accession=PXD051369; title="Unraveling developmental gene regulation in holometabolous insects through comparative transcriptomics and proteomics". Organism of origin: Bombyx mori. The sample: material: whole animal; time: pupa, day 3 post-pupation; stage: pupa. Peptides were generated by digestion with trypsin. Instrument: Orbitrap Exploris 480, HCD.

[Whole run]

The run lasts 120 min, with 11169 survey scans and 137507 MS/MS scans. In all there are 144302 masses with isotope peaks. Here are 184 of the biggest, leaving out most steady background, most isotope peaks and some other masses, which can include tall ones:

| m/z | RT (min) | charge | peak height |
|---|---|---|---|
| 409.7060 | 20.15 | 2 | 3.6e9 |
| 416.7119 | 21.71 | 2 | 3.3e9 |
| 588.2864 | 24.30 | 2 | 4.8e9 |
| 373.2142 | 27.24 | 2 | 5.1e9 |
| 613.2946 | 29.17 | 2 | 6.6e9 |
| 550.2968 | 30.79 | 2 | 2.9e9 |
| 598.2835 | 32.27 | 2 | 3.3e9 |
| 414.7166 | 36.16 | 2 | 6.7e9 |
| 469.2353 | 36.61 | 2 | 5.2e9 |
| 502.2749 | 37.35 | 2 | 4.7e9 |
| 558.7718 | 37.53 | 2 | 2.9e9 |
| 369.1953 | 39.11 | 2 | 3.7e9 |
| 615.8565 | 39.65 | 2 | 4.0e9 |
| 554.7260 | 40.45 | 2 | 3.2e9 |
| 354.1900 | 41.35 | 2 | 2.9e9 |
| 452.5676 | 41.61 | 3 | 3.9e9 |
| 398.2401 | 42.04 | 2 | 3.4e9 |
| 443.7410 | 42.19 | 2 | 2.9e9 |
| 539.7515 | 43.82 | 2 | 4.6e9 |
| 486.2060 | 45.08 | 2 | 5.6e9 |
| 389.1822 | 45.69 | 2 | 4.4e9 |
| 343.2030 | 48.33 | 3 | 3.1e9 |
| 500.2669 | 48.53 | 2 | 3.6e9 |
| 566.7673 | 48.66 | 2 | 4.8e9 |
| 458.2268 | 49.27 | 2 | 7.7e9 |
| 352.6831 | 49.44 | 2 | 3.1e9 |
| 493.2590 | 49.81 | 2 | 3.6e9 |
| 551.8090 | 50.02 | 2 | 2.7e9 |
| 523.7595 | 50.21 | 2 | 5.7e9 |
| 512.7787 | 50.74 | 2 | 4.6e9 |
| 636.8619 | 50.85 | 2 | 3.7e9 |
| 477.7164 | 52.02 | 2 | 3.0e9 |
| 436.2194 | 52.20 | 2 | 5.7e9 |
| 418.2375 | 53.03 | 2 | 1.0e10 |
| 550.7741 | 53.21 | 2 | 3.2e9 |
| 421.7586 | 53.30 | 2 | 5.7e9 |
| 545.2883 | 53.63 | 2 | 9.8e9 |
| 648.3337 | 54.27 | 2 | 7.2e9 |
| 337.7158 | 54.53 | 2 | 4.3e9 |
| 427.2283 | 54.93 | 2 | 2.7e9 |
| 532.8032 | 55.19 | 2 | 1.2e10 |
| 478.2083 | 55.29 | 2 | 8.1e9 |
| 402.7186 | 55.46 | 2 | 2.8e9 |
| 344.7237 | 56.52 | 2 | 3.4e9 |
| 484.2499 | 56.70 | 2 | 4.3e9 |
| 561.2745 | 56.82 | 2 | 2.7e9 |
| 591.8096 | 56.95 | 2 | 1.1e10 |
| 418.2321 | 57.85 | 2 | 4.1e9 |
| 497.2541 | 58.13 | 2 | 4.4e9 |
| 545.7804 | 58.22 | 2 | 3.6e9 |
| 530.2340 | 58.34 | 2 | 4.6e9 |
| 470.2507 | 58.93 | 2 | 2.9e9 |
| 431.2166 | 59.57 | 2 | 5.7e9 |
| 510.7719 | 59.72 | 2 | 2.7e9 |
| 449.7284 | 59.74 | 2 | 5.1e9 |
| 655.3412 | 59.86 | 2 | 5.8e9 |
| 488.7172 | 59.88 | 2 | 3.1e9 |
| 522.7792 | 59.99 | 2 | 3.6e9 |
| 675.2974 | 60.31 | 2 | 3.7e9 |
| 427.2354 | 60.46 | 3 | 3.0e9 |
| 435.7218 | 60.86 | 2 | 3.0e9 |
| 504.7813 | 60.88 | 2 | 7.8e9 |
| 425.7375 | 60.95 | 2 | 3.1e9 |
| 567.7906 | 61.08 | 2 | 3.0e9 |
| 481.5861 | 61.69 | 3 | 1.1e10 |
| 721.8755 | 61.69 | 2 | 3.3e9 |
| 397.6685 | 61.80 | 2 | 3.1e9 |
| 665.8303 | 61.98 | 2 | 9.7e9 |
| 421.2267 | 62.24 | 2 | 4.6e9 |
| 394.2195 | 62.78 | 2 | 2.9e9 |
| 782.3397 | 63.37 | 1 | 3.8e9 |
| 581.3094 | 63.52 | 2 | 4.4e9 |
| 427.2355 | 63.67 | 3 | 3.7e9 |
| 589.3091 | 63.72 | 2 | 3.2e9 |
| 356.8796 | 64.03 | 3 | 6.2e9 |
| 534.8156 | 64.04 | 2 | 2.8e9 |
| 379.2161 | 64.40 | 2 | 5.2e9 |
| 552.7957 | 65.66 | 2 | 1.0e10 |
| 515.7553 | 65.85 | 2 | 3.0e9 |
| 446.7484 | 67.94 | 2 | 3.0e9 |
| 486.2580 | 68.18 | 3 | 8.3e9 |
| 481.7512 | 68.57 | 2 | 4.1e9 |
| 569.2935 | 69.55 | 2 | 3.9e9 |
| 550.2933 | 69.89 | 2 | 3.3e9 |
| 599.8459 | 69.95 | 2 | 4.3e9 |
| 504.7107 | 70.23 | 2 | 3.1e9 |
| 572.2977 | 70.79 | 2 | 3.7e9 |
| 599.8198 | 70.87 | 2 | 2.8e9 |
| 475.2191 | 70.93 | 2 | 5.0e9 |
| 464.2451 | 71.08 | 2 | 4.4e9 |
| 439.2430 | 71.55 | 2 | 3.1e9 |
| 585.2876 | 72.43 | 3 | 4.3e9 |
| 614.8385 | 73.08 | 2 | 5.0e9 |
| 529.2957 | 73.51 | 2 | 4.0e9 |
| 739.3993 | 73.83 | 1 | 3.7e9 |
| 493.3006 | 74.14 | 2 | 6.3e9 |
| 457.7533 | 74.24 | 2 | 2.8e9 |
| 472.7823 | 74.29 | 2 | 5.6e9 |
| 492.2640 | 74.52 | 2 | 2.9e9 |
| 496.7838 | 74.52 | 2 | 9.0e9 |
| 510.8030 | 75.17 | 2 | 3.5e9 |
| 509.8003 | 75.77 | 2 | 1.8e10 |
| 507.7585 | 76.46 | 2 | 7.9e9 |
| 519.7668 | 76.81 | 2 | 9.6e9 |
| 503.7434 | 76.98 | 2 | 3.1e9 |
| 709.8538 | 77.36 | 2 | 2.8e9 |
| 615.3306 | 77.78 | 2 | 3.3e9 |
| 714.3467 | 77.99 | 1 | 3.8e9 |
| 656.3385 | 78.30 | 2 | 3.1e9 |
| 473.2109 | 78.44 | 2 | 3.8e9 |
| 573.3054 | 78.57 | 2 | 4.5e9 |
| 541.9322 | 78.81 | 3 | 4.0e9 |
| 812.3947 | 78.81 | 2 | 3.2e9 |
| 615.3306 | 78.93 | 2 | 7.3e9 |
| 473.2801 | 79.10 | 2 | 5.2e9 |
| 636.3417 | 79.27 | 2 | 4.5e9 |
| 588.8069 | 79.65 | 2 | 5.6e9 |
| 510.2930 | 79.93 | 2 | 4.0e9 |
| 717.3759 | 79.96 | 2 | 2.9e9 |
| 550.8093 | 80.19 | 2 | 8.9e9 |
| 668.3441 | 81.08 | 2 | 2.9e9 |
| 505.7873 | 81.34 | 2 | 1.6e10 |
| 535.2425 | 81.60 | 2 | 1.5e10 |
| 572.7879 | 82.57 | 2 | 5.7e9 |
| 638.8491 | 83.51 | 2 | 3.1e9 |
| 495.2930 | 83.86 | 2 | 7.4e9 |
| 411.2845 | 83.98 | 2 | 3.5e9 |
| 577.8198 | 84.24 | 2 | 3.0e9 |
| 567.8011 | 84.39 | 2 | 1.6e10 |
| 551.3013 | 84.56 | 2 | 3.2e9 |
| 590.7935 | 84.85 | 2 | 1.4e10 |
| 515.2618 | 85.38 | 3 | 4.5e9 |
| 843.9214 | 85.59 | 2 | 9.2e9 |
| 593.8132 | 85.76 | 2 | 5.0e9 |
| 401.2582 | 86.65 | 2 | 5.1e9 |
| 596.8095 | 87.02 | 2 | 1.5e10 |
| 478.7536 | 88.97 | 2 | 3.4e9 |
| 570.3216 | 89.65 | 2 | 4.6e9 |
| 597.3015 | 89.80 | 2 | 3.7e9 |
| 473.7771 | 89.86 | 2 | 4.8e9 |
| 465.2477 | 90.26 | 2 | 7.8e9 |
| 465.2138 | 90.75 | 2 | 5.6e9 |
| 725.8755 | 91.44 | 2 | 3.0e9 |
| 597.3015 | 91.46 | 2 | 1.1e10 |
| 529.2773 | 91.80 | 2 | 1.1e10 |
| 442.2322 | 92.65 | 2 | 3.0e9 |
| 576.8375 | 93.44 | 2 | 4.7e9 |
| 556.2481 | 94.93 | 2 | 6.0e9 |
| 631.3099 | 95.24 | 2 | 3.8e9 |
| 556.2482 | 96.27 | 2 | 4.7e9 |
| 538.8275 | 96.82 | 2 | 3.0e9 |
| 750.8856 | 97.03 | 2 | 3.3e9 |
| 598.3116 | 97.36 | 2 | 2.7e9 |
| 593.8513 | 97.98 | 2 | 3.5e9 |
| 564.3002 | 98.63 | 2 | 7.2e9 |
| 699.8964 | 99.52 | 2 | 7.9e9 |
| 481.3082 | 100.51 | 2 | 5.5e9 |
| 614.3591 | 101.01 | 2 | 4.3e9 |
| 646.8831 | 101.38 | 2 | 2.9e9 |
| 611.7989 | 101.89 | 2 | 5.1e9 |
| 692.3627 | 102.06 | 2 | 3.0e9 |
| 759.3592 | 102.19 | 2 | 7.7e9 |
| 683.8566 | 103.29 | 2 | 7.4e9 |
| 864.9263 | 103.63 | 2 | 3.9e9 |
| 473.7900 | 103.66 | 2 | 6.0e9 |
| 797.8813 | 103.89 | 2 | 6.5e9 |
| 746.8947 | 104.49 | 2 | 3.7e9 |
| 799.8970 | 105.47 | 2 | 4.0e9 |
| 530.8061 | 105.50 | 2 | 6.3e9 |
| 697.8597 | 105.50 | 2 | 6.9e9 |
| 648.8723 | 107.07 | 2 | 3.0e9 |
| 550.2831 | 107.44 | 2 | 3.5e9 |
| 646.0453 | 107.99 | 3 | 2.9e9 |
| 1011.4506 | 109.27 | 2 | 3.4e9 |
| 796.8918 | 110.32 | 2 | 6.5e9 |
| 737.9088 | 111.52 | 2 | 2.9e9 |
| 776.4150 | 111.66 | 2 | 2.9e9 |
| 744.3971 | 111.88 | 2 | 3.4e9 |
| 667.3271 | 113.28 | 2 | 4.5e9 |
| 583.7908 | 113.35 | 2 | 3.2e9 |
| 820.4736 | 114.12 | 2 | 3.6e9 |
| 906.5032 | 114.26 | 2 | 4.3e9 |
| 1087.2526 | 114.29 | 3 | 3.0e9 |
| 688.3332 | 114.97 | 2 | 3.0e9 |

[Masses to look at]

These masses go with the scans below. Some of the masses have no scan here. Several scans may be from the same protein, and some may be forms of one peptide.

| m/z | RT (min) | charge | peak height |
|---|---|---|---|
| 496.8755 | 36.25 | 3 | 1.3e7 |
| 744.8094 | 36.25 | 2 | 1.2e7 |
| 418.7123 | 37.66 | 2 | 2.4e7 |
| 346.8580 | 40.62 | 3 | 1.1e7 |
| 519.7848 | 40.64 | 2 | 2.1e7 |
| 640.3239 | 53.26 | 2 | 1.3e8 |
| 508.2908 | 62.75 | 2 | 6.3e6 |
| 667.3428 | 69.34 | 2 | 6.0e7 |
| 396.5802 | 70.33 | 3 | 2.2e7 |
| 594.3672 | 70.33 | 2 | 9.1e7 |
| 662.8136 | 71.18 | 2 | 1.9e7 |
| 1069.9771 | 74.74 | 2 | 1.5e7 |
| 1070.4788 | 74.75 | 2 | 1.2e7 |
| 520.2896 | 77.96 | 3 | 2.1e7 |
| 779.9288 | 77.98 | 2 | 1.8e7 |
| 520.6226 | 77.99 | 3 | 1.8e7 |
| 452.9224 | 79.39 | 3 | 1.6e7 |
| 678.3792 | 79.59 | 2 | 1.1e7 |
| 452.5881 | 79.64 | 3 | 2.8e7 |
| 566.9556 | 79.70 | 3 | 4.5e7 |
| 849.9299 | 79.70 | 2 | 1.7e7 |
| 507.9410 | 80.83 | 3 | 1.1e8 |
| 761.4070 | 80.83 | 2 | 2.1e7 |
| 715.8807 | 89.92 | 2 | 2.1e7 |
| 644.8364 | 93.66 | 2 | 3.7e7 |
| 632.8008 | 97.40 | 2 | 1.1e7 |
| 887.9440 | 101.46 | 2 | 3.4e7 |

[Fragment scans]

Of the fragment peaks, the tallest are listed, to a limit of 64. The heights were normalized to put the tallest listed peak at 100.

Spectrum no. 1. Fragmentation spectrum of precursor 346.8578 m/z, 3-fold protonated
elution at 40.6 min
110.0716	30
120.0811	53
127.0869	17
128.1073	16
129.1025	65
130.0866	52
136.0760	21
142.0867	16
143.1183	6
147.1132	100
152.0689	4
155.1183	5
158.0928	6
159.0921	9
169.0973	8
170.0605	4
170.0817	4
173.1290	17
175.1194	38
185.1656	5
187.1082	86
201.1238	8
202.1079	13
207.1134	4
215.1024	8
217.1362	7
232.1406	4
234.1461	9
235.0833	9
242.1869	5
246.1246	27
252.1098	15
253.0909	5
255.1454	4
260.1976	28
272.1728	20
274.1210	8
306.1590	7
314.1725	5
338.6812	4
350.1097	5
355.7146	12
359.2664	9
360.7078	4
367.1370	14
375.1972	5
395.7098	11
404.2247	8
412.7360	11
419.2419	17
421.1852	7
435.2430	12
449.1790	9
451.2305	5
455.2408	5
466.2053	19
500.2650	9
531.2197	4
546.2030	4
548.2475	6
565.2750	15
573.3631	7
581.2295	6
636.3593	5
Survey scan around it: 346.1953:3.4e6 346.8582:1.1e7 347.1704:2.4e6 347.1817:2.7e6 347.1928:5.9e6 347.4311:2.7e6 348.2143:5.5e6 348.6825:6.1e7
Candidates: {"DVNHDVVLK": "99%"}
From: Uncharacterized protein (A0A8R1WJM9)
Marked peaks: y1 +K (147.1132); y2 +L (260.1976); y3 +V (359.2664); y5 +DV (573.3631); y6(2+) +H (355.7146); y7(2+) +N (412.7360); b2 +DV (215.1024); b4 +NH (466.2053); b5 +D (581.2295); y1-18 (129.1025); y1-17 (130.0866); y2-18 (242.1869); y7-17(2+) (404.2247); b4-17 (449.1790); a2 (187.1082); internal DVV (314.1725); internal NHD (367.1370); internal HDVV (451.2305); imm H (110.0716)

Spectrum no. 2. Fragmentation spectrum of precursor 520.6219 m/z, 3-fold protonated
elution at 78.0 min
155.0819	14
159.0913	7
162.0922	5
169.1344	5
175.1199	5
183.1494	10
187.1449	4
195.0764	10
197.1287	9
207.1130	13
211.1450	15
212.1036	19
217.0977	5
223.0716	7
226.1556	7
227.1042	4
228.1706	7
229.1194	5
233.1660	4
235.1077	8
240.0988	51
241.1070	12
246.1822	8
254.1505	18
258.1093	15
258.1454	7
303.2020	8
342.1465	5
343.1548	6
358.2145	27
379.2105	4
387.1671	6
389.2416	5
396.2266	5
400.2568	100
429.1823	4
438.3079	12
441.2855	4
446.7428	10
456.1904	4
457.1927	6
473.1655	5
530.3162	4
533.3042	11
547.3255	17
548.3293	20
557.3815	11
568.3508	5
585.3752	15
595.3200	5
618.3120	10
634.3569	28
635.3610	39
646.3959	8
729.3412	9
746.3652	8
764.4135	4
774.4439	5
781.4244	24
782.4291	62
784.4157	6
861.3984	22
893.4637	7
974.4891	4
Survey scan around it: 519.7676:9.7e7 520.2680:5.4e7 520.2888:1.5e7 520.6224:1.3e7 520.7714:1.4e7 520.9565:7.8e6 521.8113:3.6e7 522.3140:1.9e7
Candidates: {"KVPLFIDQNDLEK isolated at M+1": "90%"}
From: Uncharacterized protein (A0A8R1WJM9)
Marked peaks: y3 +LEK (389.2416); y5 +ND (618.3120); y6 +Q (746.3652); y7 +D (861.3984); y8 +I (974.4891); b2 +KV (228.1706); b4 +PL (438.3079); b5 +F (585.3752); y2-18 (258.1454); y6-17 (729.3412); b2-17 (211.1450); b5-17 (568.3508); a5 (557.3815)

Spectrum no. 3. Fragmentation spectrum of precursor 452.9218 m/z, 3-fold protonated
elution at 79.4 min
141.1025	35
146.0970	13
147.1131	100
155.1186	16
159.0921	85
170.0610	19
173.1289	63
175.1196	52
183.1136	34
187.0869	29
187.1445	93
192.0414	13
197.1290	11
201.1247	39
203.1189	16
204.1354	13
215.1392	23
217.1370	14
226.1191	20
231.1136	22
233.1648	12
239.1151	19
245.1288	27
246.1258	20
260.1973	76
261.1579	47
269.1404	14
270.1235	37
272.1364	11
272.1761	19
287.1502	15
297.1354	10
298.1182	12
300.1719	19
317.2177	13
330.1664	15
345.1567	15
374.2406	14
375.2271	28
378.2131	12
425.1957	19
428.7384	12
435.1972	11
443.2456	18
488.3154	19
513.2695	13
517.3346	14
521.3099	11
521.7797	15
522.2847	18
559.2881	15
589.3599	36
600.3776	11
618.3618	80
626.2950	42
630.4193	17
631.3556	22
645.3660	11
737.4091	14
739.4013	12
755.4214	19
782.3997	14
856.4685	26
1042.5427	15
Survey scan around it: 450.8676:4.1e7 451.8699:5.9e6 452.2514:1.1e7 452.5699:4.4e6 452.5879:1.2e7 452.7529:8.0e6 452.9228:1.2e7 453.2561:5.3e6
Candidates: {"VTLWTHPFINK isolated at M+1": "99%"}
From: Uncharacterized protein (A0A8R1WJM9)
Marked peaks: y1 +K (147.1131); y2 +N (261.1579); y3 +I (374.2406); y4 +F (521.3099); y5 +P (618.3618); y6 +H (755.4214); y6(2+) (378.2131); y7 +T (856.4685); y7(2+) (428.7384); y8 +W (1042.5427); y8(2+) (521.7797); b2 +VT (201.1247); y8-17(2+) (513.2695); b2-18 (183.1136); a2 (173.1289); internal WTH (425.1957); imm W (159.0921); y8(2+)+i (522.2847)

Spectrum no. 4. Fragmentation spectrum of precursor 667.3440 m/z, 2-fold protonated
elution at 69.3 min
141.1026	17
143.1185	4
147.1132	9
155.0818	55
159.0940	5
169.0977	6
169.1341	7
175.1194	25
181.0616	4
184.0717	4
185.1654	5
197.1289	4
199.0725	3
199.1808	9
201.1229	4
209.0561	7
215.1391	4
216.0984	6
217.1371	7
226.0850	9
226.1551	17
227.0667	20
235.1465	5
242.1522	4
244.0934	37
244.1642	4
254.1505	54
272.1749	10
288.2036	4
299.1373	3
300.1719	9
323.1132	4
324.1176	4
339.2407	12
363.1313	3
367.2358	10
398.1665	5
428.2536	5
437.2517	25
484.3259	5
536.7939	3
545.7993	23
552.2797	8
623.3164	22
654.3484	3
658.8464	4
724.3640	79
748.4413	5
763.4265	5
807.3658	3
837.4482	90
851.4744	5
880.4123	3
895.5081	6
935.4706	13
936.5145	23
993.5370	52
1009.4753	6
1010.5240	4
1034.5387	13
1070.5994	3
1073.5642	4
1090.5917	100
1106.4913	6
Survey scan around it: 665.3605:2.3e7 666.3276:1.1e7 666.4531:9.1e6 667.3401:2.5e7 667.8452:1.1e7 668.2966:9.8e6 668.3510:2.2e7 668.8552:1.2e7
Candidates: {"DQPGVITADYVR": "99%"}
From: Uncharacterized protein (A0A8R1WJM9)
Marked peaks: y1 +R (175.1194); y3 +YV (437.2517); y4 +D (552.2797); y5 +A (623.3164); y6 +T (724.3640); y7 +I (837.4482); y8 +V (936.5145); y9 +G (993.5370); y10 +P (1090.5917); y10(2+) (545.7993); b2 +DQ (244.0934); b4 +PG (398.1665); y10-17 (1073.5642); y10-18(2+) (536.7939); b2-18 (226.0850); b2-17 (227.0667); b3-17 (324.1176); b9-17 (880.4123); a2 (216.0984); internal PG (155.0818); internal IT-18 (197.1289); internal IT (215.1391); internal PGV (254.1505); internal PGVI (367.2358)

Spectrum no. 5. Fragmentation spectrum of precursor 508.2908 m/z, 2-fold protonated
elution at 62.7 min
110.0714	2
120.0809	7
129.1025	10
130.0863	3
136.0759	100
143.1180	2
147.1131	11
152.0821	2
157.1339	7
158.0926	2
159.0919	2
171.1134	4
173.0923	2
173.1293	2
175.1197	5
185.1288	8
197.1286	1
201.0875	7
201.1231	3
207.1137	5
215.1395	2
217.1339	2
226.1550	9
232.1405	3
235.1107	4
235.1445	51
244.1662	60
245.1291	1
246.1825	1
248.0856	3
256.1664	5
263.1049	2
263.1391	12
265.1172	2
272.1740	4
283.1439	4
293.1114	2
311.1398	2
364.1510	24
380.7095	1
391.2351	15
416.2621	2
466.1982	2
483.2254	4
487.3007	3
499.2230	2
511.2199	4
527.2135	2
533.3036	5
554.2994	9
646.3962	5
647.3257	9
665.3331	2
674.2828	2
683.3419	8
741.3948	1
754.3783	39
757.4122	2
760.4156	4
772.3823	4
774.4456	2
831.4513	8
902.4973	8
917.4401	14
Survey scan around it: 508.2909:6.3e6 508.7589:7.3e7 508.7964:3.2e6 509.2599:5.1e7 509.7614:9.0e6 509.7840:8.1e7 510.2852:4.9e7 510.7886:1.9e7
Candidates: {"IAALC(+57.02)AGLAR": "90%"}
From: ARID domain-containing protein (A0A8R2QWP4)
Marked peaks: y1 +R (175.1197); y4 +GLA (416.2621); y5 +A (487.3007); y6 +C(+57.02) (647.3257); y7 +L (760.4156); y7(2+) (380.7095); y8 +A (831.4513); y9 +A (902.4973); b2 +IA (185.1288); b3 +A (256.1664); y1-17 (158.0926); a2 (157.1339)
Likely interfering peptide: VYAEYFPK, charge 2, m/z 508.76; its peaks: y1 (147.1131); y2 (244.1662); b2 (263.1391); y3 (391.2351); y4 (554.2994); y5 (683.3419); y6 (754.3783); y7 (917.4401)

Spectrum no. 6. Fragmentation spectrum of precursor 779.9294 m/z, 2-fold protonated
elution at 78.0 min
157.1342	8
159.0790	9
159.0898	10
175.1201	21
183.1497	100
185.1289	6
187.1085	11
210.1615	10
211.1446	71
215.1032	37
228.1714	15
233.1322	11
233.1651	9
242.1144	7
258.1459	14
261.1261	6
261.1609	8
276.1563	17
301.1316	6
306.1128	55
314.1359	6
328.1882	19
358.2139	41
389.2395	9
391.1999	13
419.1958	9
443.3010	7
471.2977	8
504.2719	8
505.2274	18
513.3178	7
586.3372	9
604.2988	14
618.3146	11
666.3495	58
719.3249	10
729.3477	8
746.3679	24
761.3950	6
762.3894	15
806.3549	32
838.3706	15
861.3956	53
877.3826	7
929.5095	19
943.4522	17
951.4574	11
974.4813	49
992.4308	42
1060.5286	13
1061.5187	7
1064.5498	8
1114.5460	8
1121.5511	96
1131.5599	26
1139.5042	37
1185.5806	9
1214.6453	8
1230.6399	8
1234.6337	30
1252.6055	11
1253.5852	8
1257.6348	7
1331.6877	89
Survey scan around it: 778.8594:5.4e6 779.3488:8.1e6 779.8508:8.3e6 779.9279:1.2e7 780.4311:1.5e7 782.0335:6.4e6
Candidates: {"KVPLFIDQNDLEK": "99%"}
From: Uncharacterized protein (A0A8R1WJM9)
Marked peaks: y2 +EK (276.1563); y3 +L (389.2395); y4 +D (504.2719); y5 +N (618.3146); y6 +Q (746.3679); y7 +D (861.3956); y8 +I (974.4813); y9 +F (1121.5511); y10 +L (1234.6337); y11 +P (1331.6877); y11(2+) (666.3495); b2 +KV (228.1714); y2-18 (258.1459); y6-17 (729.3477); b2-18 (210.1615); b2-17 (211.1446); internal LF-28 (233.1651); internal LF (261.1609); internal PLF (358.2139); internal PLFI (471.2977)

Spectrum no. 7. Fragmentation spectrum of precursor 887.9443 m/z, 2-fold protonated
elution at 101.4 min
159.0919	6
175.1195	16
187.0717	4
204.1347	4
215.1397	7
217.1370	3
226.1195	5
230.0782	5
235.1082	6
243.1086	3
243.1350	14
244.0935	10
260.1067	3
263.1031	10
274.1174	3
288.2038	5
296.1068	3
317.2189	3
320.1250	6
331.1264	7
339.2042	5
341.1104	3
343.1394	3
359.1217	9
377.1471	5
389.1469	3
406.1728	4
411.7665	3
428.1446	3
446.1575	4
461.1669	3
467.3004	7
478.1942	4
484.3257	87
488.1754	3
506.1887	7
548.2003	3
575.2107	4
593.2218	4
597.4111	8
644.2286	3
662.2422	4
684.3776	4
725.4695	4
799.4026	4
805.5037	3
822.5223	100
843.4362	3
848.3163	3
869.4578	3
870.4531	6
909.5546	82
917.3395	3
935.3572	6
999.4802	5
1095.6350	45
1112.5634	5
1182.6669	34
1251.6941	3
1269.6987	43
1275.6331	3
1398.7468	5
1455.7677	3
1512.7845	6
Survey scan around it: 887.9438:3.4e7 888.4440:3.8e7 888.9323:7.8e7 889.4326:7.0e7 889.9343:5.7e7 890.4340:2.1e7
Candidates: {"FDGGESSWSPQIPVLR": "99%"}
From: Uncharacterized protein (A0A8R1WJM9)
Marked peaks: y1 +R (175.1195); y2 +L (288.2038); y4 +PV (484.3257); y5 +I (597.4111); y6 +Q (725.4695); y7 +P (822.5223); y8 +S (909.5546); y9 +W (1095.6350); y10 +S (1182.6669); y11 +S (1269.6987); y12 +E (1398.7468); y13 +G (1455.7677); y14 +G (1512.7845); b2 +FD (263.1031); b3 +G (320.1250); b4 +G (377.1471); b5 +E (506.1887); b6 +S (593.2218); y4-17 (467.3004); y11-18 (1251.6941); b5-18 (488.1754); b6-18 (575.2107); b7-18 (662.2422); b8-18 (848.3163); b9-18 (935.3572); a2 (235.1082); a5 (478.1942); internal GE (187.0717); internal PQ (226.1195); internal DGG (230.0782); internal GGE (244.0935); internal SW (274.1174); internal GGES (331.1264); internal PQI (339.2042); internal DGGE (359.1217); imm W (159.0919)

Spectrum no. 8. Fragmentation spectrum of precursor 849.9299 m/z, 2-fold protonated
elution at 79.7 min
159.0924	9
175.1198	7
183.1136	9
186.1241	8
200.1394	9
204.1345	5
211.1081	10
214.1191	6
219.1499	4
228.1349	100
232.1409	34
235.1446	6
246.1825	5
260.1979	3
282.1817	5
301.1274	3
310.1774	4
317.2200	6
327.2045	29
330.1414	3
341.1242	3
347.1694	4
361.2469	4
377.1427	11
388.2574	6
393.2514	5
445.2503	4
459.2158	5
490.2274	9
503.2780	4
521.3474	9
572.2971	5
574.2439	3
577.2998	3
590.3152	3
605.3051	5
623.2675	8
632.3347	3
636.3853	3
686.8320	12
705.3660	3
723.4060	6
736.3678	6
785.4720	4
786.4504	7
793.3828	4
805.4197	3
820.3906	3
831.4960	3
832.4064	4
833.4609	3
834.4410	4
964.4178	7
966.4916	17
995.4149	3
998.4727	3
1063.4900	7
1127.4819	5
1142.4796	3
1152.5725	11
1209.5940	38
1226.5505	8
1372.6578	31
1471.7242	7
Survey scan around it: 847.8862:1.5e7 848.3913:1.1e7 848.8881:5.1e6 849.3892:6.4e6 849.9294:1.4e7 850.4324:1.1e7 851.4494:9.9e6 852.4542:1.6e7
Candidates: {"LNVYGWDQSDKFVK": "99%"}
From: Calcyclin-binding protein (101741265, A0A8R1WKK1)
Marked peaks: y2 +VK (246.1825); y3 +F (393.2514); y4 +K (521.3474); y6 +SD (723.4060); y8 +DQ (966.4916); y9 +W (1152.5725); y10 +G (1209.5940); y10(2+) (605.3051); y11 +Y (1372.6578); y11(2+) (686.8320); y12 +V (1471.7242); y12(2+) (736.3678); y13(2+) +N (793.3828); b2 +LN (228.1349); b3 +V (327.2045); b9 (1063.4900); y7-18 (833.4609); y7-17 (834.4410); b2-17 (211.1081); b3-17 (310.1774); a2 (200.1394); internal NV-28 (186.1241); internal NV (214.1191); imm W (159.0924)

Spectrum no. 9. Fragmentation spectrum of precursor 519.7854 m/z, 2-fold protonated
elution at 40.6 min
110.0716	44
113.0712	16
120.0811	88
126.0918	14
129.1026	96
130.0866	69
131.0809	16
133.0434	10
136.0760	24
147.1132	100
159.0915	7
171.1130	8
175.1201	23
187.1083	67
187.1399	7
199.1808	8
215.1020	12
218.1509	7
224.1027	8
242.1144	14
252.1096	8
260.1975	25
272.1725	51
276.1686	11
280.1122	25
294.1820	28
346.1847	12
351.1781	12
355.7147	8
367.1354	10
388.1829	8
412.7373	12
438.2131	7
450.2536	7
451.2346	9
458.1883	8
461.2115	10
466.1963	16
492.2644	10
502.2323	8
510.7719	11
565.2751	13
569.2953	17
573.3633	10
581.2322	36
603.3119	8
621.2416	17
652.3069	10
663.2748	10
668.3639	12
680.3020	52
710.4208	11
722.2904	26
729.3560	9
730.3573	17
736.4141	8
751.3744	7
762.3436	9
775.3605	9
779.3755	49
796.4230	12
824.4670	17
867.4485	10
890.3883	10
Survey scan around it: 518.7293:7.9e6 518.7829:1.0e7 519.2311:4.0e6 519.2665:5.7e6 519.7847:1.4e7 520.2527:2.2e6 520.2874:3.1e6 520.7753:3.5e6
The same neutral mass as scan 1, at another charge and at about the same time. Recurring here: that scan's b2, b5, y1, y2, y5, y6(2+) and y7(2+).
Candidates: {"DVNHDVVLK": "99%"}
From: Uncharacterized protein (A0A8R1WJM9)
Marked peaks: y1 +K (147.1132); y2 +L (260.1975); y5 +DVV (573.3633); y6 +H (710.4208); y6(2+) (355.7147); y7 +N (824.4670); y7(2+) (412.7373); b2 +DV (215.1020); b5 +NHD (581.2322); b6 +V (680.3020); b7 +V (779.3755); y1-18 (129.1026); y1-17 (130.0866); b6-17 (663.2748); b7-17 (762.3436); b8-17(2+) (438.2131); a2 (187.1083); a6 (652.3069); a7 (751.3744); internal NH (252.1096); internal NHD (367.1354); internal HDVV (451.2346); imm H (110.0716)
Likely interfering peptide: NVHVATTITC(+57.02)DNGR, charge 3, m/z 519.92; its peaks: y1 (175.1201); y3 (346.1847); b3 (351.1781); y4 (461.2115); y5 (621.2416); y6 (722.2904)

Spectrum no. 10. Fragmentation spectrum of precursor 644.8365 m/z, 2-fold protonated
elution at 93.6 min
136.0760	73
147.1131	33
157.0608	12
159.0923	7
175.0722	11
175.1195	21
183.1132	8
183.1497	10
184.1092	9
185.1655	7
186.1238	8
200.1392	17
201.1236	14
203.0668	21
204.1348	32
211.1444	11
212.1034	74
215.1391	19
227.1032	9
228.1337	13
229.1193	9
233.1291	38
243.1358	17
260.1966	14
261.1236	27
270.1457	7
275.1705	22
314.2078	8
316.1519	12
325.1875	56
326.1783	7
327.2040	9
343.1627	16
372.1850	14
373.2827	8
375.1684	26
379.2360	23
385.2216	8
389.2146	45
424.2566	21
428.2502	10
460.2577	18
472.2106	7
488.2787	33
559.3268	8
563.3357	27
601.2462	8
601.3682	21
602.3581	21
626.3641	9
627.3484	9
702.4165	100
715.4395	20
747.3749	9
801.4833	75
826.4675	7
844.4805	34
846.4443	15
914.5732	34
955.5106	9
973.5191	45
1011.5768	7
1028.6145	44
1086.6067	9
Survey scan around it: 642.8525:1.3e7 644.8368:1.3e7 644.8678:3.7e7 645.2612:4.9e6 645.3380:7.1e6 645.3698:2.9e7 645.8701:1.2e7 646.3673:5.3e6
Candidates: {"SDIEEINDLLK": "99%"}
From: Calcyclin-binding protein (101741265, A0A8R1WKK1)
Marked peaks: y1 +K (147.1131); y2 +L (260.1966); y3 +L (373.2827); y5 +ND (602.3581); y6 +I (715.4395); y7 +E (844.4805); y8 +E (973.5191); y9 +I (1086.6067); b2 +SD (203.0668); b3 +I (316.1519); y7-18 (826.4675); y8-18 (955.5106); a2 (175.0722)
Likely interfering peptide: YPNLVTLVNAGK, charge 2, m/z 644.87; its peaks: y2 (204.1348); b2 (261.1236); y3 (275.1705); b3 (375.1684); y4 (389.2146); y6 (601.3682); y7 (702.4165); y8 (801.4833); y9 (914.5732); y10 (1028.6145)

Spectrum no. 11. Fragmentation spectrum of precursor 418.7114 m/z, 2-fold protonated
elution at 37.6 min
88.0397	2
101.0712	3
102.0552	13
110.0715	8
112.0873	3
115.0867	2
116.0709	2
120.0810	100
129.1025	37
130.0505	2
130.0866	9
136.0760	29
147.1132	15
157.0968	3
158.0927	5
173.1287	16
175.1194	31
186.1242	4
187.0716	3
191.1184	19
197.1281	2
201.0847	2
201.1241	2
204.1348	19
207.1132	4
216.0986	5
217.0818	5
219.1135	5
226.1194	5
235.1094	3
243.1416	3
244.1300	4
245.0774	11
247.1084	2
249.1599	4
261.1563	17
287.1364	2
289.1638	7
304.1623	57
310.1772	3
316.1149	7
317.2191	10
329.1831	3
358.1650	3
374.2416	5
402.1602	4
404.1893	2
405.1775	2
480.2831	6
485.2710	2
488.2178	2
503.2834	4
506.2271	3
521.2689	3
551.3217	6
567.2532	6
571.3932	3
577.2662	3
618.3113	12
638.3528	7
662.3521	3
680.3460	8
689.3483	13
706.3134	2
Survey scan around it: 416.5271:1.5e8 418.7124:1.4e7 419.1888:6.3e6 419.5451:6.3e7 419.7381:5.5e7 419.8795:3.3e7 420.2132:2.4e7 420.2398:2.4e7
Candidates: {"FADEINK": "99%"}
From: Uncharacterized protein (A0A8R1WJM9)
Marked peaks: y1 +K (147.1132); y2 +N (261.1563); y3 +I (374.2416); y4 +E (503.2834); y5 +D (618.3113); y6 +A (689.3483); b2 +FA (219.1135); y1-18 (129.1025); y1-17 (130.0866); y2-17 (244.1300); y4-18 (485.2710); y4-18(2+) (243.1416); a2 (191.1184); internal ADE (316.1149); imm D (88.0397); imm E (102.0552); imm F (120.0810)

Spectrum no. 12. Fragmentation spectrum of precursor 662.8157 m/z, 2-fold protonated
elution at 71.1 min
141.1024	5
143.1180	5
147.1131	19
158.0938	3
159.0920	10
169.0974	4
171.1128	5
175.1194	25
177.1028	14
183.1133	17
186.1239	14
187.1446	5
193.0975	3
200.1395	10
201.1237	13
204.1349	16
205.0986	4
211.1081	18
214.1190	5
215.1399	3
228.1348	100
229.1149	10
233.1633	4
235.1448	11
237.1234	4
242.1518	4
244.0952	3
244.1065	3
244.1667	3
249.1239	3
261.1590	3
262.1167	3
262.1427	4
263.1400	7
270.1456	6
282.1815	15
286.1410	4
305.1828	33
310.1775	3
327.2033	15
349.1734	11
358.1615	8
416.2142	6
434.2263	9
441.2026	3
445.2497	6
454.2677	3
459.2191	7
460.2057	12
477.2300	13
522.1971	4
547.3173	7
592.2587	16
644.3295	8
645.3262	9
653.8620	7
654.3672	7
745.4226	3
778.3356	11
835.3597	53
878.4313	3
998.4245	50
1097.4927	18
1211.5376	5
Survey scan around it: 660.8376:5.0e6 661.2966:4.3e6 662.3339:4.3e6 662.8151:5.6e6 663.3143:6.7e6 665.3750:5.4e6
Relative to scan 8, this peptide measures about 374.23 Da lighter. The peaks in common include scan 8's b2 and b3. Shifted by that mass: that scan's y4 to 147.1131 (y1 here), y6 to 349.1734 (y3 here), y8 to 592.2587 (y5 here), y9 to 778.3356 (y6 here), y10 to 835.3597 (y7 here).
Candidates: {"LNVYGWDQSDK": "99%"}
From: Calcyclin-binding protein (101741265, A0A8R1WKK1)
Marked peaks: y1 +K (147.1131); y2 +D (262.1427); y3 +S (349.1734); y4 +Q (477.2300); y5 +D (592.2587); y6 +W (778.3356); y7 +G (835.3597); y8 +Y (998.4245); y9 +V (1097.4927); y10 +N (1211.5376); b2 +LN (228.1348); b3 +V (327.2033); y4-18 (459.2191); y4-17 (460.2057); b2-17 (211.1081); b3-17 (310.1775); a2 (200.1395); internal NV-28 (186.1239); internal NV (214.1190); internal VY-28 (235.1448); internal DQ (244.0952); internal GW (244.1065); internal VY (263.1400); internal YGWD (522.1971); imm W (159.0920)

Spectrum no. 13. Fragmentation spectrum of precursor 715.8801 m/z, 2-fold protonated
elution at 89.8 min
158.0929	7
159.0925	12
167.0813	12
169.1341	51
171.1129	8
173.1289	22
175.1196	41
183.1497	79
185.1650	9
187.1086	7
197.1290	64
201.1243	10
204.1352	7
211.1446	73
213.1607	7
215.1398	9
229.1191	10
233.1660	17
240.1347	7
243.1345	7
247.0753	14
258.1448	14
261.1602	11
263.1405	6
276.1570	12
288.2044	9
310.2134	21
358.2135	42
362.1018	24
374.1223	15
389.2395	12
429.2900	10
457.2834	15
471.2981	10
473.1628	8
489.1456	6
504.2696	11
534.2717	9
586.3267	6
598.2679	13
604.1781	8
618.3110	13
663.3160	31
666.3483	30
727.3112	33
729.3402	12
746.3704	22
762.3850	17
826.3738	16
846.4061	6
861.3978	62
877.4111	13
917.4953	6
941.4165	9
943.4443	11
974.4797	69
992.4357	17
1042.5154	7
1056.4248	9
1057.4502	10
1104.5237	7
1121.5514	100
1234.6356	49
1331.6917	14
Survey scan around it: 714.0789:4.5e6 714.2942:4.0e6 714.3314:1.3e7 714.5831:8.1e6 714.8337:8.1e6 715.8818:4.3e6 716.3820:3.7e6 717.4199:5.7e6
Compared with scan 6, the neutral mass is about 128.10 Da lighter. Recurring here: that scan's y5, y6, y7, y8, y9, y10, y11 and y11(2+).
Candidates: {"VPLFIDQNDLEK": "99%"}
From: Uncharacterized protein (A0A8R1WJM9)
Marked peaks: y2 +EK (276.1570); y3 +L (389.2395); y4 +D (504.2696); y5 +N (618.3110); y6 +Q (746.3704); y7 +D (861.3978); y8 +I (974.4797); y9 +F (1121.5514); y10 +L (1234.6356); y11 +P (1331.6917); y11(2+) (666.3483); b2 +VP (197.1290); b3 +L (310.2134); b4 +F (457.2834); b9 (1042.5154); y2-18 (258.1448); y6-17 (729.3402); y9-17 (1104.5237); a2 (169.1341); a4 (429.2900); internal PL-28 (183.1497); internal ID-28 (201.1243); internal PL (211.1446); internal LE-28 (215.1398); internal ID (229.1191); internal LF-28 (233.1660); internal LE (243.1345); internal LF (261.1602); internal PLF (358.2135); internal PLFI (471.2981); internal DQND (473.1628); internal PLFID (586.3267)

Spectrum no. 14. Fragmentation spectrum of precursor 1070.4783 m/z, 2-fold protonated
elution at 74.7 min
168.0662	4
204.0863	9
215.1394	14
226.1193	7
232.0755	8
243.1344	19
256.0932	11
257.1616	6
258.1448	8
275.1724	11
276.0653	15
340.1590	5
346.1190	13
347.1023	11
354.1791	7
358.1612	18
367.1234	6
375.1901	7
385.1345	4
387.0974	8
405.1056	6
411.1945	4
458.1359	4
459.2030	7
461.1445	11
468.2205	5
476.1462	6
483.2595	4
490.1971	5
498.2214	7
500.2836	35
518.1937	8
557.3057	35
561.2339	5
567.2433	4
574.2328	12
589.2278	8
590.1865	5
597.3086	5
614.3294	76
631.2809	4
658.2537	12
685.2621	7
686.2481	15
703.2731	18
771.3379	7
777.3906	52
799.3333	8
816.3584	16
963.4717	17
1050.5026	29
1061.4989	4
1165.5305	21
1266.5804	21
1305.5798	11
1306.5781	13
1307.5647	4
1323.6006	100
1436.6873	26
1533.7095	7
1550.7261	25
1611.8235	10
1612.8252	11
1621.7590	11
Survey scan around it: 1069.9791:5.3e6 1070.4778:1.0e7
Candidates: {"LEDC(+57.02)ANLGTDSWYGGPQQK isolated at M+1": "99%"}
From: Uncharacterized protein (A0A8R1WJM9)
Marked peaks: y2 +QK (275.1724); y4 +PQ (500.2836); y5 +G (557.3057); y6 +G (614.3294); y7 +Y (777.3906); y8 +W (963.4717); y9 +S (1050.5026); y10 +D (1165.5305); y11 +T (1266.5804); y12 +G (1323.6006); y13 +L (1436.6873); y14 +N (1550.7261); y15 +A (1621.7590); b2 +LE (243.1344); b3 +D (358.1612); b4 +C(+57.02) (518.1937); b5 +A (589.2278); b6 +N (703.2731); b7 +L (816.3584); y2-18 (257.1616); y2-17 (258.1448); y4-17 (483.2595); y12-18 (1305.5798); y12-17 (1306.5781); y14-17 (1533.7095); b6-18 (685.2621); b6-17 (686.2481); b7-17 (799.3333); a2 (215.1394); a4 (490.1971); a5 (561.2339); internal PQ (226.1193); internal C(+57.02)A (232.0755); internal DC(+57.02) (276.0653); internal C(+57.02)AN (346.1190); internal DC(+57.02)A (347.1023); internal PQQ (354.1791); internal EDC(+57.02)-18 (387.0974); internal EDC(+57.02) (405.1056); internal C(+57.02)ANL (459.2030); internal DC(+57.02)AN (461.1445); internal EDC(+57.02)A (476.1462)

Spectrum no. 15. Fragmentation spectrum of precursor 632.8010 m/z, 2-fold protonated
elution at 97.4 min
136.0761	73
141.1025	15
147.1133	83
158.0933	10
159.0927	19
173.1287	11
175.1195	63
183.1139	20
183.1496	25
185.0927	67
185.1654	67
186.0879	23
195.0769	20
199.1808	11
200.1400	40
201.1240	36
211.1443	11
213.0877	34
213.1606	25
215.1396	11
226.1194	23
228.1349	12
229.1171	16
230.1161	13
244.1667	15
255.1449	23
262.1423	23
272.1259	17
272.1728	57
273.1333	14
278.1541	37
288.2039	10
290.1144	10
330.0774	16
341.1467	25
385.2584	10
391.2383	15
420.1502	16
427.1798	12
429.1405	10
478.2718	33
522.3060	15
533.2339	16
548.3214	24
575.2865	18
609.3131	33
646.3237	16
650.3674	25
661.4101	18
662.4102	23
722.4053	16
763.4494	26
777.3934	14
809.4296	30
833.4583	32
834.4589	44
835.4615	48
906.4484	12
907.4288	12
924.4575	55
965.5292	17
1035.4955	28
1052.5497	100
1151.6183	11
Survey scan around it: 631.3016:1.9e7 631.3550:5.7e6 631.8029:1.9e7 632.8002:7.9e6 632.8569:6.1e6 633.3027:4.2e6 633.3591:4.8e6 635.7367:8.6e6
Candidates: {"DPQDSIMSLMK": "99%"}
From: Calcyclin-binding protein (101741265, A0A8R1WKK1)
Marked peaks: y1 +K (147.1133); y2 +M (278.1541); y3 +L (391.2383); y4 +S (478.2718); y5 +M (609.3131); y7 +SI (809.4296); y8 +D (924.4575); y10(2+) +PQ (575.2865); b2 +DP (213.0877); b3 +Q (341.1467); y8-18 (906.4484); y8-17 (907.4288); y9-17 (1035.4955); b2-18 (195.0769); a2 (185.0927)

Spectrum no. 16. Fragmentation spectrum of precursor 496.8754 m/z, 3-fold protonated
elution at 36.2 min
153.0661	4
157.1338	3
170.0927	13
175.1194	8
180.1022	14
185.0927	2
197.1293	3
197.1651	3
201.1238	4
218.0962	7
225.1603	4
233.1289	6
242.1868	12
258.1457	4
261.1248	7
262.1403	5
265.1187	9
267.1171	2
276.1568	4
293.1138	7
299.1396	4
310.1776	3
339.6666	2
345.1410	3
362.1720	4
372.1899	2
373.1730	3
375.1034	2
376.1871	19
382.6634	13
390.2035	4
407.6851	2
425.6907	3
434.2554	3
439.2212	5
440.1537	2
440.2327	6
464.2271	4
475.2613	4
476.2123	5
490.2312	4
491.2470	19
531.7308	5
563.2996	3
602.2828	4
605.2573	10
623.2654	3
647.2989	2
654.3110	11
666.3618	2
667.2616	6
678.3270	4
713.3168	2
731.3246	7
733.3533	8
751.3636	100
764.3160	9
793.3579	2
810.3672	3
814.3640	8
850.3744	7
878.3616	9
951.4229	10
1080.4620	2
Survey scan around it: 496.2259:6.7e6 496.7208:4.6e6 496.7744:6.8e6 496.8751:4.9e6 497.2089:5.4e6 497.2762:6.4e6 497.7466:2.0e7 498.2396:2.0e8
Candidates: {"NMYETGDDEMKR": "90%"}
From: Calcyclin-binding protein (101741265, A0A8R1WKK1)
Marked peaks: y1 +R (175.1194); y3 +MK (434.2554); y4 +E (563.2996); y5 +D (678.3270); y5(2+) (339.6666); y6 +D (793.3579); y7 +G (850.3744); y7(2+) (425.6907); y8 +T (951.4229); y8(2+) (476.2123); y9 +E (1080.4620); y9-18(2+) (531.7308); a2 (218.0962)

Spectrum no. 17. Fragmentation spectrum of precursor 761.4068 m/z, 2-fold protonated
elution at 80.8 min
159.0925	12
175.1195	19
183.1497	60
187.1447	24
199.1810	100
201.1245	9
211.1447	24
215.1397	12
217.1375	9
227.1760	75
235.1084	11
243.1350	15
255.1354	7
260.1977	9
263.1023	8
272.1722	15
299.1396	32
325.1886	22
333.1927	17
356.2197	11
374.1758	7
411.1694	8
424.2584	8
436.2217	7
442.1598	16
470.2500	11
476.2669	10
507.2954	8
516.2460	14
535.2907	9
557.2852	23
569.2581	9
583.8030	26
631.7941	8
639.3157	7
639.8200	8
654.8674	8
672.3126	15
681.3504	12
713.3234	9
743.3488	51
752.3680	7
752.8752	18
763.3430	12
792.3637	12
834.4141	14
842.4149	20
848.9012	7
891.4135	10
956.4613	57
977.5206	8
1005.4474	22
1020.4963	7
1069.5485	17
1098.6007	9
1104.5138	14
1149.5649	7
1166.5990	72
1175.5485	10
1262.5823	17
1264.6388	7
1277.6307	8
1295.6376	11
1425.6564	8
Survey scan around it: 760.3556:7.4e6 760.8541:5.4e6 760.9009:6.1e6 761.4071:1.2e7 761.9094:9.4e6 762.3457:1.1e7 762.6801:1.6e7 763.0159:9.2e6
Candidates: {"LLEPINVADSHWK": "99%"}
From: Calcyclin-binding protein (101741265, A0A8R1WKK1)
Marked peaks: y2 +WK (333.1927); y3 +H (470.2500); y4 +S (557.2852); y5 +D (672.3126); y6 +A (743.3488); y7 +V (842.4149); y8 +N (956.4613); y9 +I (1069.5485); y10 +P (1166.5990); y10(2+) (583.8030); y11 +E (1295.6376); b2 +LL (227.1760); b3 +E (356.2197); y10-17 (1149.5649); y11-18 (1277.6307); y11-18(2+) (639.3157); a2 (199.1810); internal PI-28 (183.1497); internal PI (211.1447); internal LE-28 (215.1397); internal LE (243.1350); internal PIN (325.1886); internal PINV (424.2584); imm W (159.0925); y11-18(2+)+i (639.8200)
Likely interfering peptide: YYDFLSAYSAVNQGHC(+57.02)HPR, charge 3, m/z 762.35; its peaks: y1 (175.1195); y2 (272.1722); b3 (442.1598); y6 (763.3430); y8 (1005.4474); y9 (1104.5138); y10 (1175.5485); y11 (1262.5823); y12 (1425.6564)

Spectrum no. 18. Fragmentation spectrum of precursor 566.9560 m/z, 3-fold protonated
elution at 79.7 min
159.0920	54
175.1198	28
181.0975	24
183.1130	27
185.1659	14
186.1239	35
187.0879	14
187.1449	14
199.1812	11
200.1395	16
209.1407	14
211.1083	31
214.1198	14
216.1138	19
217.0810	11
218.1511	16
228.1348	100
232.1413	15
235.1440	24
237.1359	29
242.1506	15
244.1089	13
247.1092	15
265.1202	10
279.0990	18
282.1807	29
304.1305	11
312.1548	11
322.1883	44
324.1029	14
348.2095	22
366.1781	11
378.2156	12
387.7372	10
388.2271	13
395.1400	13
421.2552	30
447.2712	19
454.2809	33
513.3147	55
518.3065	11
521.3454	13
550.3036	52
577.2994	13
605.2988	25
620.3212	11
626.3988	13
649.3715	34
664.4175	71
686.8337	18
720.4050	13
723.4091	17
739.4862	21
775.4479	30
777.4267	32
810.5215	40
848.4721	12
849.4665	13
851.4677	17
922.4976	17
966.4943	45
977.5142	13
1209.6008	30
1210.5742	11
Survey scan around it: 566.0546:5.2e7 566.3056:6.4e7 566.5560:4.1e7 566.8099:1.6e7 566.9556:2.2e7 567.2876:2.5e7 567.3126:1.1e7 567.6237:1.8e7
The same neutral mass as scan 8, in a different charge state and at about the same time. Shared peaks include scan 8's b2, y4, y6, y8, y10, y10(2+) and y11(2+).
Candidates: {"LNVYGWDQSDKFVK": "99%"}
From: Calcyclin-binding protein (101741265, A0A8R1WKK1)
Marked peaks: y4 (521.3454); y6 +SD (723.4091); y7 +Q (851.4677); y8 +D (966.4943); y10 +GW (1209.6008); y10(2+) (605.2988); y11(2+) +Y (686.8337); b2 +LN (228.1348); b2-17 (211.1083); a2 (200.1395); imm W (159.0920)
Likely interfering peptide: AIHVEVAGAEYDTLQPIHVAK, charge 4, m/z 566.06; its peaks: y2 (218.1511); b3 (322.1883); b4 (421.2552); y4 (454.2809); b5 (550.3036); b6 (649.3715); y6 (664.4175); b7 (720.4050); b8 (777.4267); b9 (848.4721); b10 (977.5142)

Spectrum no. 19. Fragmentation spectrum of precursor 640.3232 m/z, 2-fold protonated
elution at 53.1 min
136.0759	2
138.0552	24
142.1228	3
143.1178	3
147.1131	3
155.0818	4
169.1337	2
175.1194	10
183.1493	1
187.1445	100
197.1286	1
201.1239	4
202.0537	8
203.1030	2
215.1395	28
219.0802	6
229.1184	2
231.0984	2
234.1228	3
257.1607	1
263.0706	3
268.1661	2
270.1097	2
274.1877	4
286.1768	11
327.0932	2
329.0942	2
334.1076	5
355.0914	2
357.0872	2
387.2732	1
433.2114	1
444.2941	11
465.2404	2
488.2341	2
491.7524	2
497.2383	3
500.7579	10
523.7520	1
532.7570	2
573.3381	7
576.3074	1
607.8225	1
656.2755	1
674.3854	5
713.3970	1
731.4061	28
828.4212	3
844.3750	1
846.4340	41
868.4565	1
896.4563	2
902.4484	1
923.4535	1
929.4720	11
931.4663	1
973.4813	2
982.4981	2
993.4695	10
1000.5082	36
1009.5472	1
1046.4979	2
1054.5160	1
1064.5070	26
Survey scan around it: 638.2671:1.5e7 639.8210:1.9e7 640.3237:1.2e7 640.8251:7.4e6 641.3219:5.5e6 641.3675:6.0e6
Candidates: unassigned

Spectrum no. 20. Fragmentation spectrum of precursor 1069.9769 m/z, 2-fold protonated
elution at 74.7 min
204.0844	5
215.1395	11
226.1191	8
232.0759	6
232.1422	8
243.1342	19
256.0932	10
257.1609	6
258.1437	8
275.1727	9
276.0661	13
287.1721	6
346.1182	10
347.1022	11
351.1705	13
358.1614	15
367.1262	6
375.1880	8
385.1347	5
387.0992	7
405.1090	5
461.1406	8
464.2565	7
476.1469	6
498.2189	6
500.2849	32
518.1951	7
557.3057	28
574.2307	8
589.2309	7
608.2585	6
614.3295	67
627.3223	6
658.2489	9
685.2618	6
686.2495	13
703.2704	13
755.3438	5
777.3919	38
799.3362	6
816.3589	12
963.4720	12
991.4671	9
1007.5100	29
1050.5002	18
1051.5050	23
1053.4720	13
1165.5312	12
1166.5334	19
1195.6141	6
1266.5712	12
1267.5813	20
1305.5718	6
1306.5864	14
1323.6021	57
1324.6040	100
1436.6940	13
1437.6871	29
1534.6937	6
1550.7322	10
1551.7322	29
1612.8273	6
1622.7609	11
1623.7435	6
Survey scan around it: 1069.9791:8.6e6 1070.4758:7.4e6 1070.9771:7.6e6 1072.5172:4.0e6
Candidates: {"LEDC(+57.02)ANLGTDSWYGGPQQK": "99%"}
From: Uncharacterized protein (A0A8R1WJM9)
Marked peaks: y2 +QK (275.1727); y4 +PQ (500.2849); y5 +G (557.3057); y6 +G (614.3295); y7 +Y (777.3919); y8 +W (963.4720); y9 +S (1050.5002); y10 +D (1165.5312); y11 +T (1266.5712); y12 +G (1323.6021); y13 +L (1436.6940); y14 +N (1550.7322); b2 +LE (243.1342); b3 +D (358.1614); b4 +C(+57.02) (518.1951); b5 +A (589.2309); b6 +N (703.2704); b7 +L (816.3589); y2-18 (257.1609); y2-17 (258.1437); y12-17 (1306.5864); b6-18 (685.2618); b6-17 (686.2495); b7-17 (799.3362); a2 (215.1395); internal PQ (226.1191); internal C(+57.02)A (232.0759); internal DC(+57.02) (276.0661); internal C(+57.02)AN (346.1182); internal DC(+57.02)A (347.1022); internal EDC(+57.02)-18 (387.0992); internal EDC(+57.02) (405.1090); internal EDC(+57.02)A (476.1469); y9+i (1051.5050)

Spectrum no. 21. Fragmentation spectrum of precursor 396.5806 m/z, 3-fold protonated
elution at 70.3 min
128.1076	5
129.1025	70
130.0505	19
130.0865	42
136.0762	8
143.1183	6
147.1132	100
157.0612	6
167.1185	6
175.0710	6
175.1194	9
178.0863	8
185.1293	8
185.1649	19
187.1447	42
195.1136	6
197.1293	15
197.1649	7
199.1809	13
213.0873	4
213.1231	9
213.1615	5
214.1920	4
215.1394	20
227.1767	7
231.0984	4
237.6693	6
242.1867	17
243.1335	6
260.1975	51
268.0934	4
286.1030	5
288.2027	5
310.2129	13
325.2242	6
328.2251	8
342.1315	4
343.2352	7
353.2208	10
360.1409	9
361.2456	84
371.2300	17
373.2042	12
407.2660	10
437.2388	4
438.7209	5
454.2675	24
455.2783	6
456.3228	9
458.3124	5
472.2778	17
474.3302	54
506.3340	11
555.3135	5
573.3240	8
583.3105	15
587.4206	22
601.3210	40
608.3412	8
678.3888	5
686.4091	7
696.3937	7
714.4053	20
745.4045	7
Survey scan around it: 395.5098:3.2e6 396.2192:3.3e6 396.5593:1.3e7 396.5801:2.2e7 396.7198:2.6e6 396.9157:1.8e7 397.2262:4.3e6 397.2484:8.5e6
Candidates: {"KLETELITLK": "99%"}
From: Calcyclin-binding protein (101741265, A0A8R1WKK1)
Marked peaks: y1 +K (147.1132); y2 +L (260.1975); y3 +T (361.2456); y4 +I (474.3302); y4(2+) (237.6693); b2 +KL (242.1867); b3 +E (371.2300); b4 +T (472.2778); b5 +E (601.3210); b6 +L (714.4053); y1-18 (129.1025); y1-17 (130.0865); y4-18 (456.3228); b3-18 (353.2208); b4-18 (454.2675); b5-18 (583.3105); b6-18 (696.3937); a2 (214.1920); a3 (343.2352); a5 (573.3240); a6 (686.4091); internal IT-28 (187.1447); internal IT-18 (197.1293); internal LI-28 (199.1809); internal ET-18 (213.0873); internal IT (215.1394); internal LI (227.1767); internal ET (231.0984); internal LE (243.1335); internal LIT-18 (310.2129); internal LIT (328.2251); internal ETE-18 (342.1315); internal ETE (360.1409)

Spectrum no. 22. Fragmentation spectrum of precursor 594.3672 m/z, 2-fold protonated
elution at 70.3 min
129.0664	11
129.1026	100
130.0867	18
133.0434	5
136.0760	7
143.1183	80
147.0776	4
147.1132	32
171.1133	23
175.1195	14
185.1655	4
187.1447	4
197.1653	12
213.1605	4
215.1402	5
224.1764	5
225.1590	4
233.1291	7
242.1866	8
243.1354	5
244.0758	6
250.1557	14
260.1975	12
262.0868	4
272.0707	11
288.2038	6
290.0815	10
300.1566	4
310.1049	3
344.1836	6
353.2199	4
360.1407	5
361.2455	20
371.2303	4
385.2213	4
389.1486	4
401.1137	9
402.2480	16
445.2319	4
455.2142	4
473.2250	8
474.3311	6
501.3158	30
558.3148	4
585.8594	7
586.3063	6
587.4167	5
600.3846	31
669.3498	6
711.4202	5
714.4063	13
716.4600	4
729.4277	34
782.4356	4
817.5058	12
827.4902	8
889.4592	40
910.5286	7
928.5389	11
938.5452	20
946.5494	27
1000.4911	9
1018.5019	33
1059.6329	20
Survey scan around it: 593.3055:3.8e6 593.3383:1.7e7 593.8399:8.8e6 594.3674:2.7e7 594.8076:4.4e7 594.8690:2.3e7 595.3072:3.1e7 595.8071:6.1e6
The same neutral mass as scan 21, in a different charge state and at about the same time. The peaks in common include that scan's b2, b3, b6, y1, y2, y3 and y4.
Candidates: {"KLETELITLK": "99%"}
From: Calcyclin-binding protein (101741265, A0A8R1WKK1)
Marked peaks: y1 +K (147.1132); y2 +L (260.1975); y3 +T (361.2455); y4 +I (474.3311); y5 +L (587.4167); y6 +E (716.4600); y7 +T (817.5058); y8 +E (946.5494); y9 +L (1059.6329); b2 +KL (242.1866); b3 +E (371.2303); b6 +TEL (714.4063); b7 +I (827.4902); b8 +T (928.5389); y1-18 (129.1026); y1-17 (130.0867); b2-18 (224.1764); b2-17 (225.1590); b3-18 (353.2199); b8-18 (910.5286); precursor-17(2+) (585.8594); internal LET (344.1836); internal ETE (360.1407); internal LETE (473.2250)

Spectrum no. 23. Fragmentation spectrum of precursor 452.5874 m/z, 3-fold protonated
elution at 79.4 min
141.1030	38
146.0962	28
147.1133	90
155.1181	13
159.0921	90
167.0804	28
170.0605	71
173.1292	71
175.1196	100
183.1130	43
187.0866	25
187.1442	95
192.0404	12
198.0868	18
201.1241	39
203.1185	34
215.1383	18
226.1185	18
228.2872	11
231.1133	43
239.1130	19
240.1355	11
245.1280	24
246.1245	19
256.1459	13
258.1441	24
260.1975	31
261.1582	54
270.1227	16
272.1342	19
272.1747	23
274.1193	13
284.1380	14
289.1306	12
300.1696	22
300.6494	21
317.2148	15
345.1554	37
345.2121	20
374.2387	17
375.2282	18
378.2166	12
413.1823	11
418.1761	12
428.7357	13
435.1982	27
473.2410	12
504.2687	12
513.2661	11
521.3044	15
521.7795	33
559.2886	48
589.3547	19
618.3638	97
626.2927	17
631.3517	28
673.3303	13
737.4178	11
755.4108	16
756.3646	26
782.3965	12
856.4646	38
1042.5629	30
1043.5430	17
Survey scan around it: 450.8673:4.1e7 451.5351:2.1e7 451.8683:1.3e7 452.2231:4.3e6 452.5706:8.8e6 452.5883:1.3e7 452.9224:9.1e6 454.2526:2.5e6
Candidates: {"VTLWTHPFINK": "99%"}
From: Uncharacterized protein (A0A8R1WJM9)
Marked peaks: y1 +K (147.1133); y2 +N (261.1582); y3 +I (374.2387); y4 +F (521.3044); y5 +P (618.3638); y6 +H (755.4108); y6(2+) (378.2166); y7 +T (856.4646); y7(2+) (428.7357); y8 +W (1042.5629); y8(2+) (521.7795); b2 +VT (201.1241); y8-17(2+) (513.2661); b2-18 (183.1130); a2 (173.1292); imm W (159.0921)

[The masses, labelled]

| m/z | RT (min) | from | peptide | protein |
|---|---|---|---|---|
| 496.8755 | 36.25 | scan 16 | NMYETGDDEMKR | Calcyclin-binding protein (A0A8R1WKK1) |
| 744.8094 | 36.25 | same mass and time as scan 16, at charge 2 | NMYETGDDEMKR | Calcyclin-binding protein (A0A8R1WKK1) |
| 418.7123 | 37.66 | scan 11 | FADEINK | Uncharacterized protein (A0A8R1WJM9) |
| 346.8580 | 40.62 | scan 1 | DVNHDVVLK | Uncharacterized protein (A0A8R1WJM9) |
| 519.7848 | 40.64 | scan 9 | DVNHDVVLK | Uncharacterized protein (A0A8R1WJM9) |
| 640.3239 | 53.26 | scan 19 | unknown | - |
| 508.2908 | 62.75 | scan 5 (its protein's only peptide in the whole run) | IAALC(+57.02)AGLAR | ARID domain-containing protein (A0A8R2QWP4) (rests on one peptide) |
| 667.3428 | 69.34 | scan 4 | DQPGVITADYVR | Uncharacterized protein (A0A8R1WJM9) |
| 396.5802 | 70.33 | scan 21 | KLETELITLK | Calcyclin-binding protein (A0A8R1WKK1) |
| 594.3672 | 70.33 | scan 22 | KLETELITLK | Calcyclin-binding protein (A0A8R1WKK1) |
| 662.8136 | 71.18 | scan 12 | LNVYGWDQSDK | Calcyclin-binding protein (A0A8R1WKK1) |
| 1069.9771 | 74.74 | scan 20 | LEDC(+57.02)ANLGTDSWYGGPQQK | Uncharacterized protein (A0A8R1WJM9) |
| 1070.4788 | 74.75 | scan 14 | LEDC(+57.02)ANLGTDSWYGGPQQK isolated at M+1 | Uncharacterized protein (A0A8R1WJM9) |
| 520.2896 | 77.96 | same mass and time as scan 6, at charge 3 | KVPLFIDQNDLEK | Uncharacterized protein (A0A8R1WJM9) |
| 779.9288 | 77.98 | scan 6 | KVPLFIDQNDLEK | Uncharacterized protein (A0A8R1WJM9) |
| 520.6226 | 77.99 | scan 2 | KVPLFIDQNDLEK isolated at M+1 | Uncharacterized protein (A0A8R1WJM9) |
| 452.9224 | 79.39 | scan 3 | VTLWTHPFINK isolated at M+1 | Uncharacterized protein (A0A8R1WJM9) |
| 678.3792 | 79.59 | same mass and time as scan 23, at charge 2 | VTLWTHPFINK | Uncharacterized protein (A0A8R1WJM9) |
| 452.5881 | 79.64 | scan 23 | VTLWTHPFINK | Uncharacterized protein (A0A8R1WJM9) |
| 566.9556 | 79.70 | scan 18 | LNVYGWDQSDKFVK | Calcyclin-binding protein (A0A8R1WKK1) |
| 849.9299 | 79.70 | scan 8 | LNVYGWDQSDKFVK | Calcyclin-binding protein (A0A8R1WKK1) |
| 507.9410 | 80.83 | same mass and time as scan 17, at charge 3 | LLEPINVADSHWK | Calcyclin-binding protein (A0A8R1WKK1) |
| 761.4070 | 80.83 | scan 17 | LLEPINVADSHWK | Calcyclin-binding protein (A0A8R1WKK1) |
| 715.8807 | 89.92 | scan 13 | VPLFIDQNDLEK | Uncharacterized protein (A0A8R1WJM9) |
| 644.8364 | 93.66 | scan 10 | SDIEEINDLLK | Calcyclin-binding protein (A0A8R1WKK1) |
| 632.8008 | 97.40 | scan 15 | DPQDSIMSLMK | Calcyclin-binding protein (A0A8R1WKK1) |
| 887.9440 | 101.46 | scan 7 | FDGGESSWSPQIPVLR | Uncharacterized protein (A0A8R1WJM9) |

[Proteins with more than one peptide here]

- Scans 1, 2, 3, 4, 6, 7, 9, 11, 13, 14, 20 and 23: 8 peptides of Uncharacterized protein (A0A8R1WJM9). These scans cover residues 111-129, 173-185, 255-270, 315-325, 392-407 and 412-423 of its 638 residues.
- Scans 8, 10, 12, 15, 16, 17, 18, 21 and 22: 7 peptides of Calcyclin-binding protein (101741265, A0A8R1WKK1). These scans cover residues 11-21, 38-47, 77-90, 134-146 and 192-214 of its 234 residues.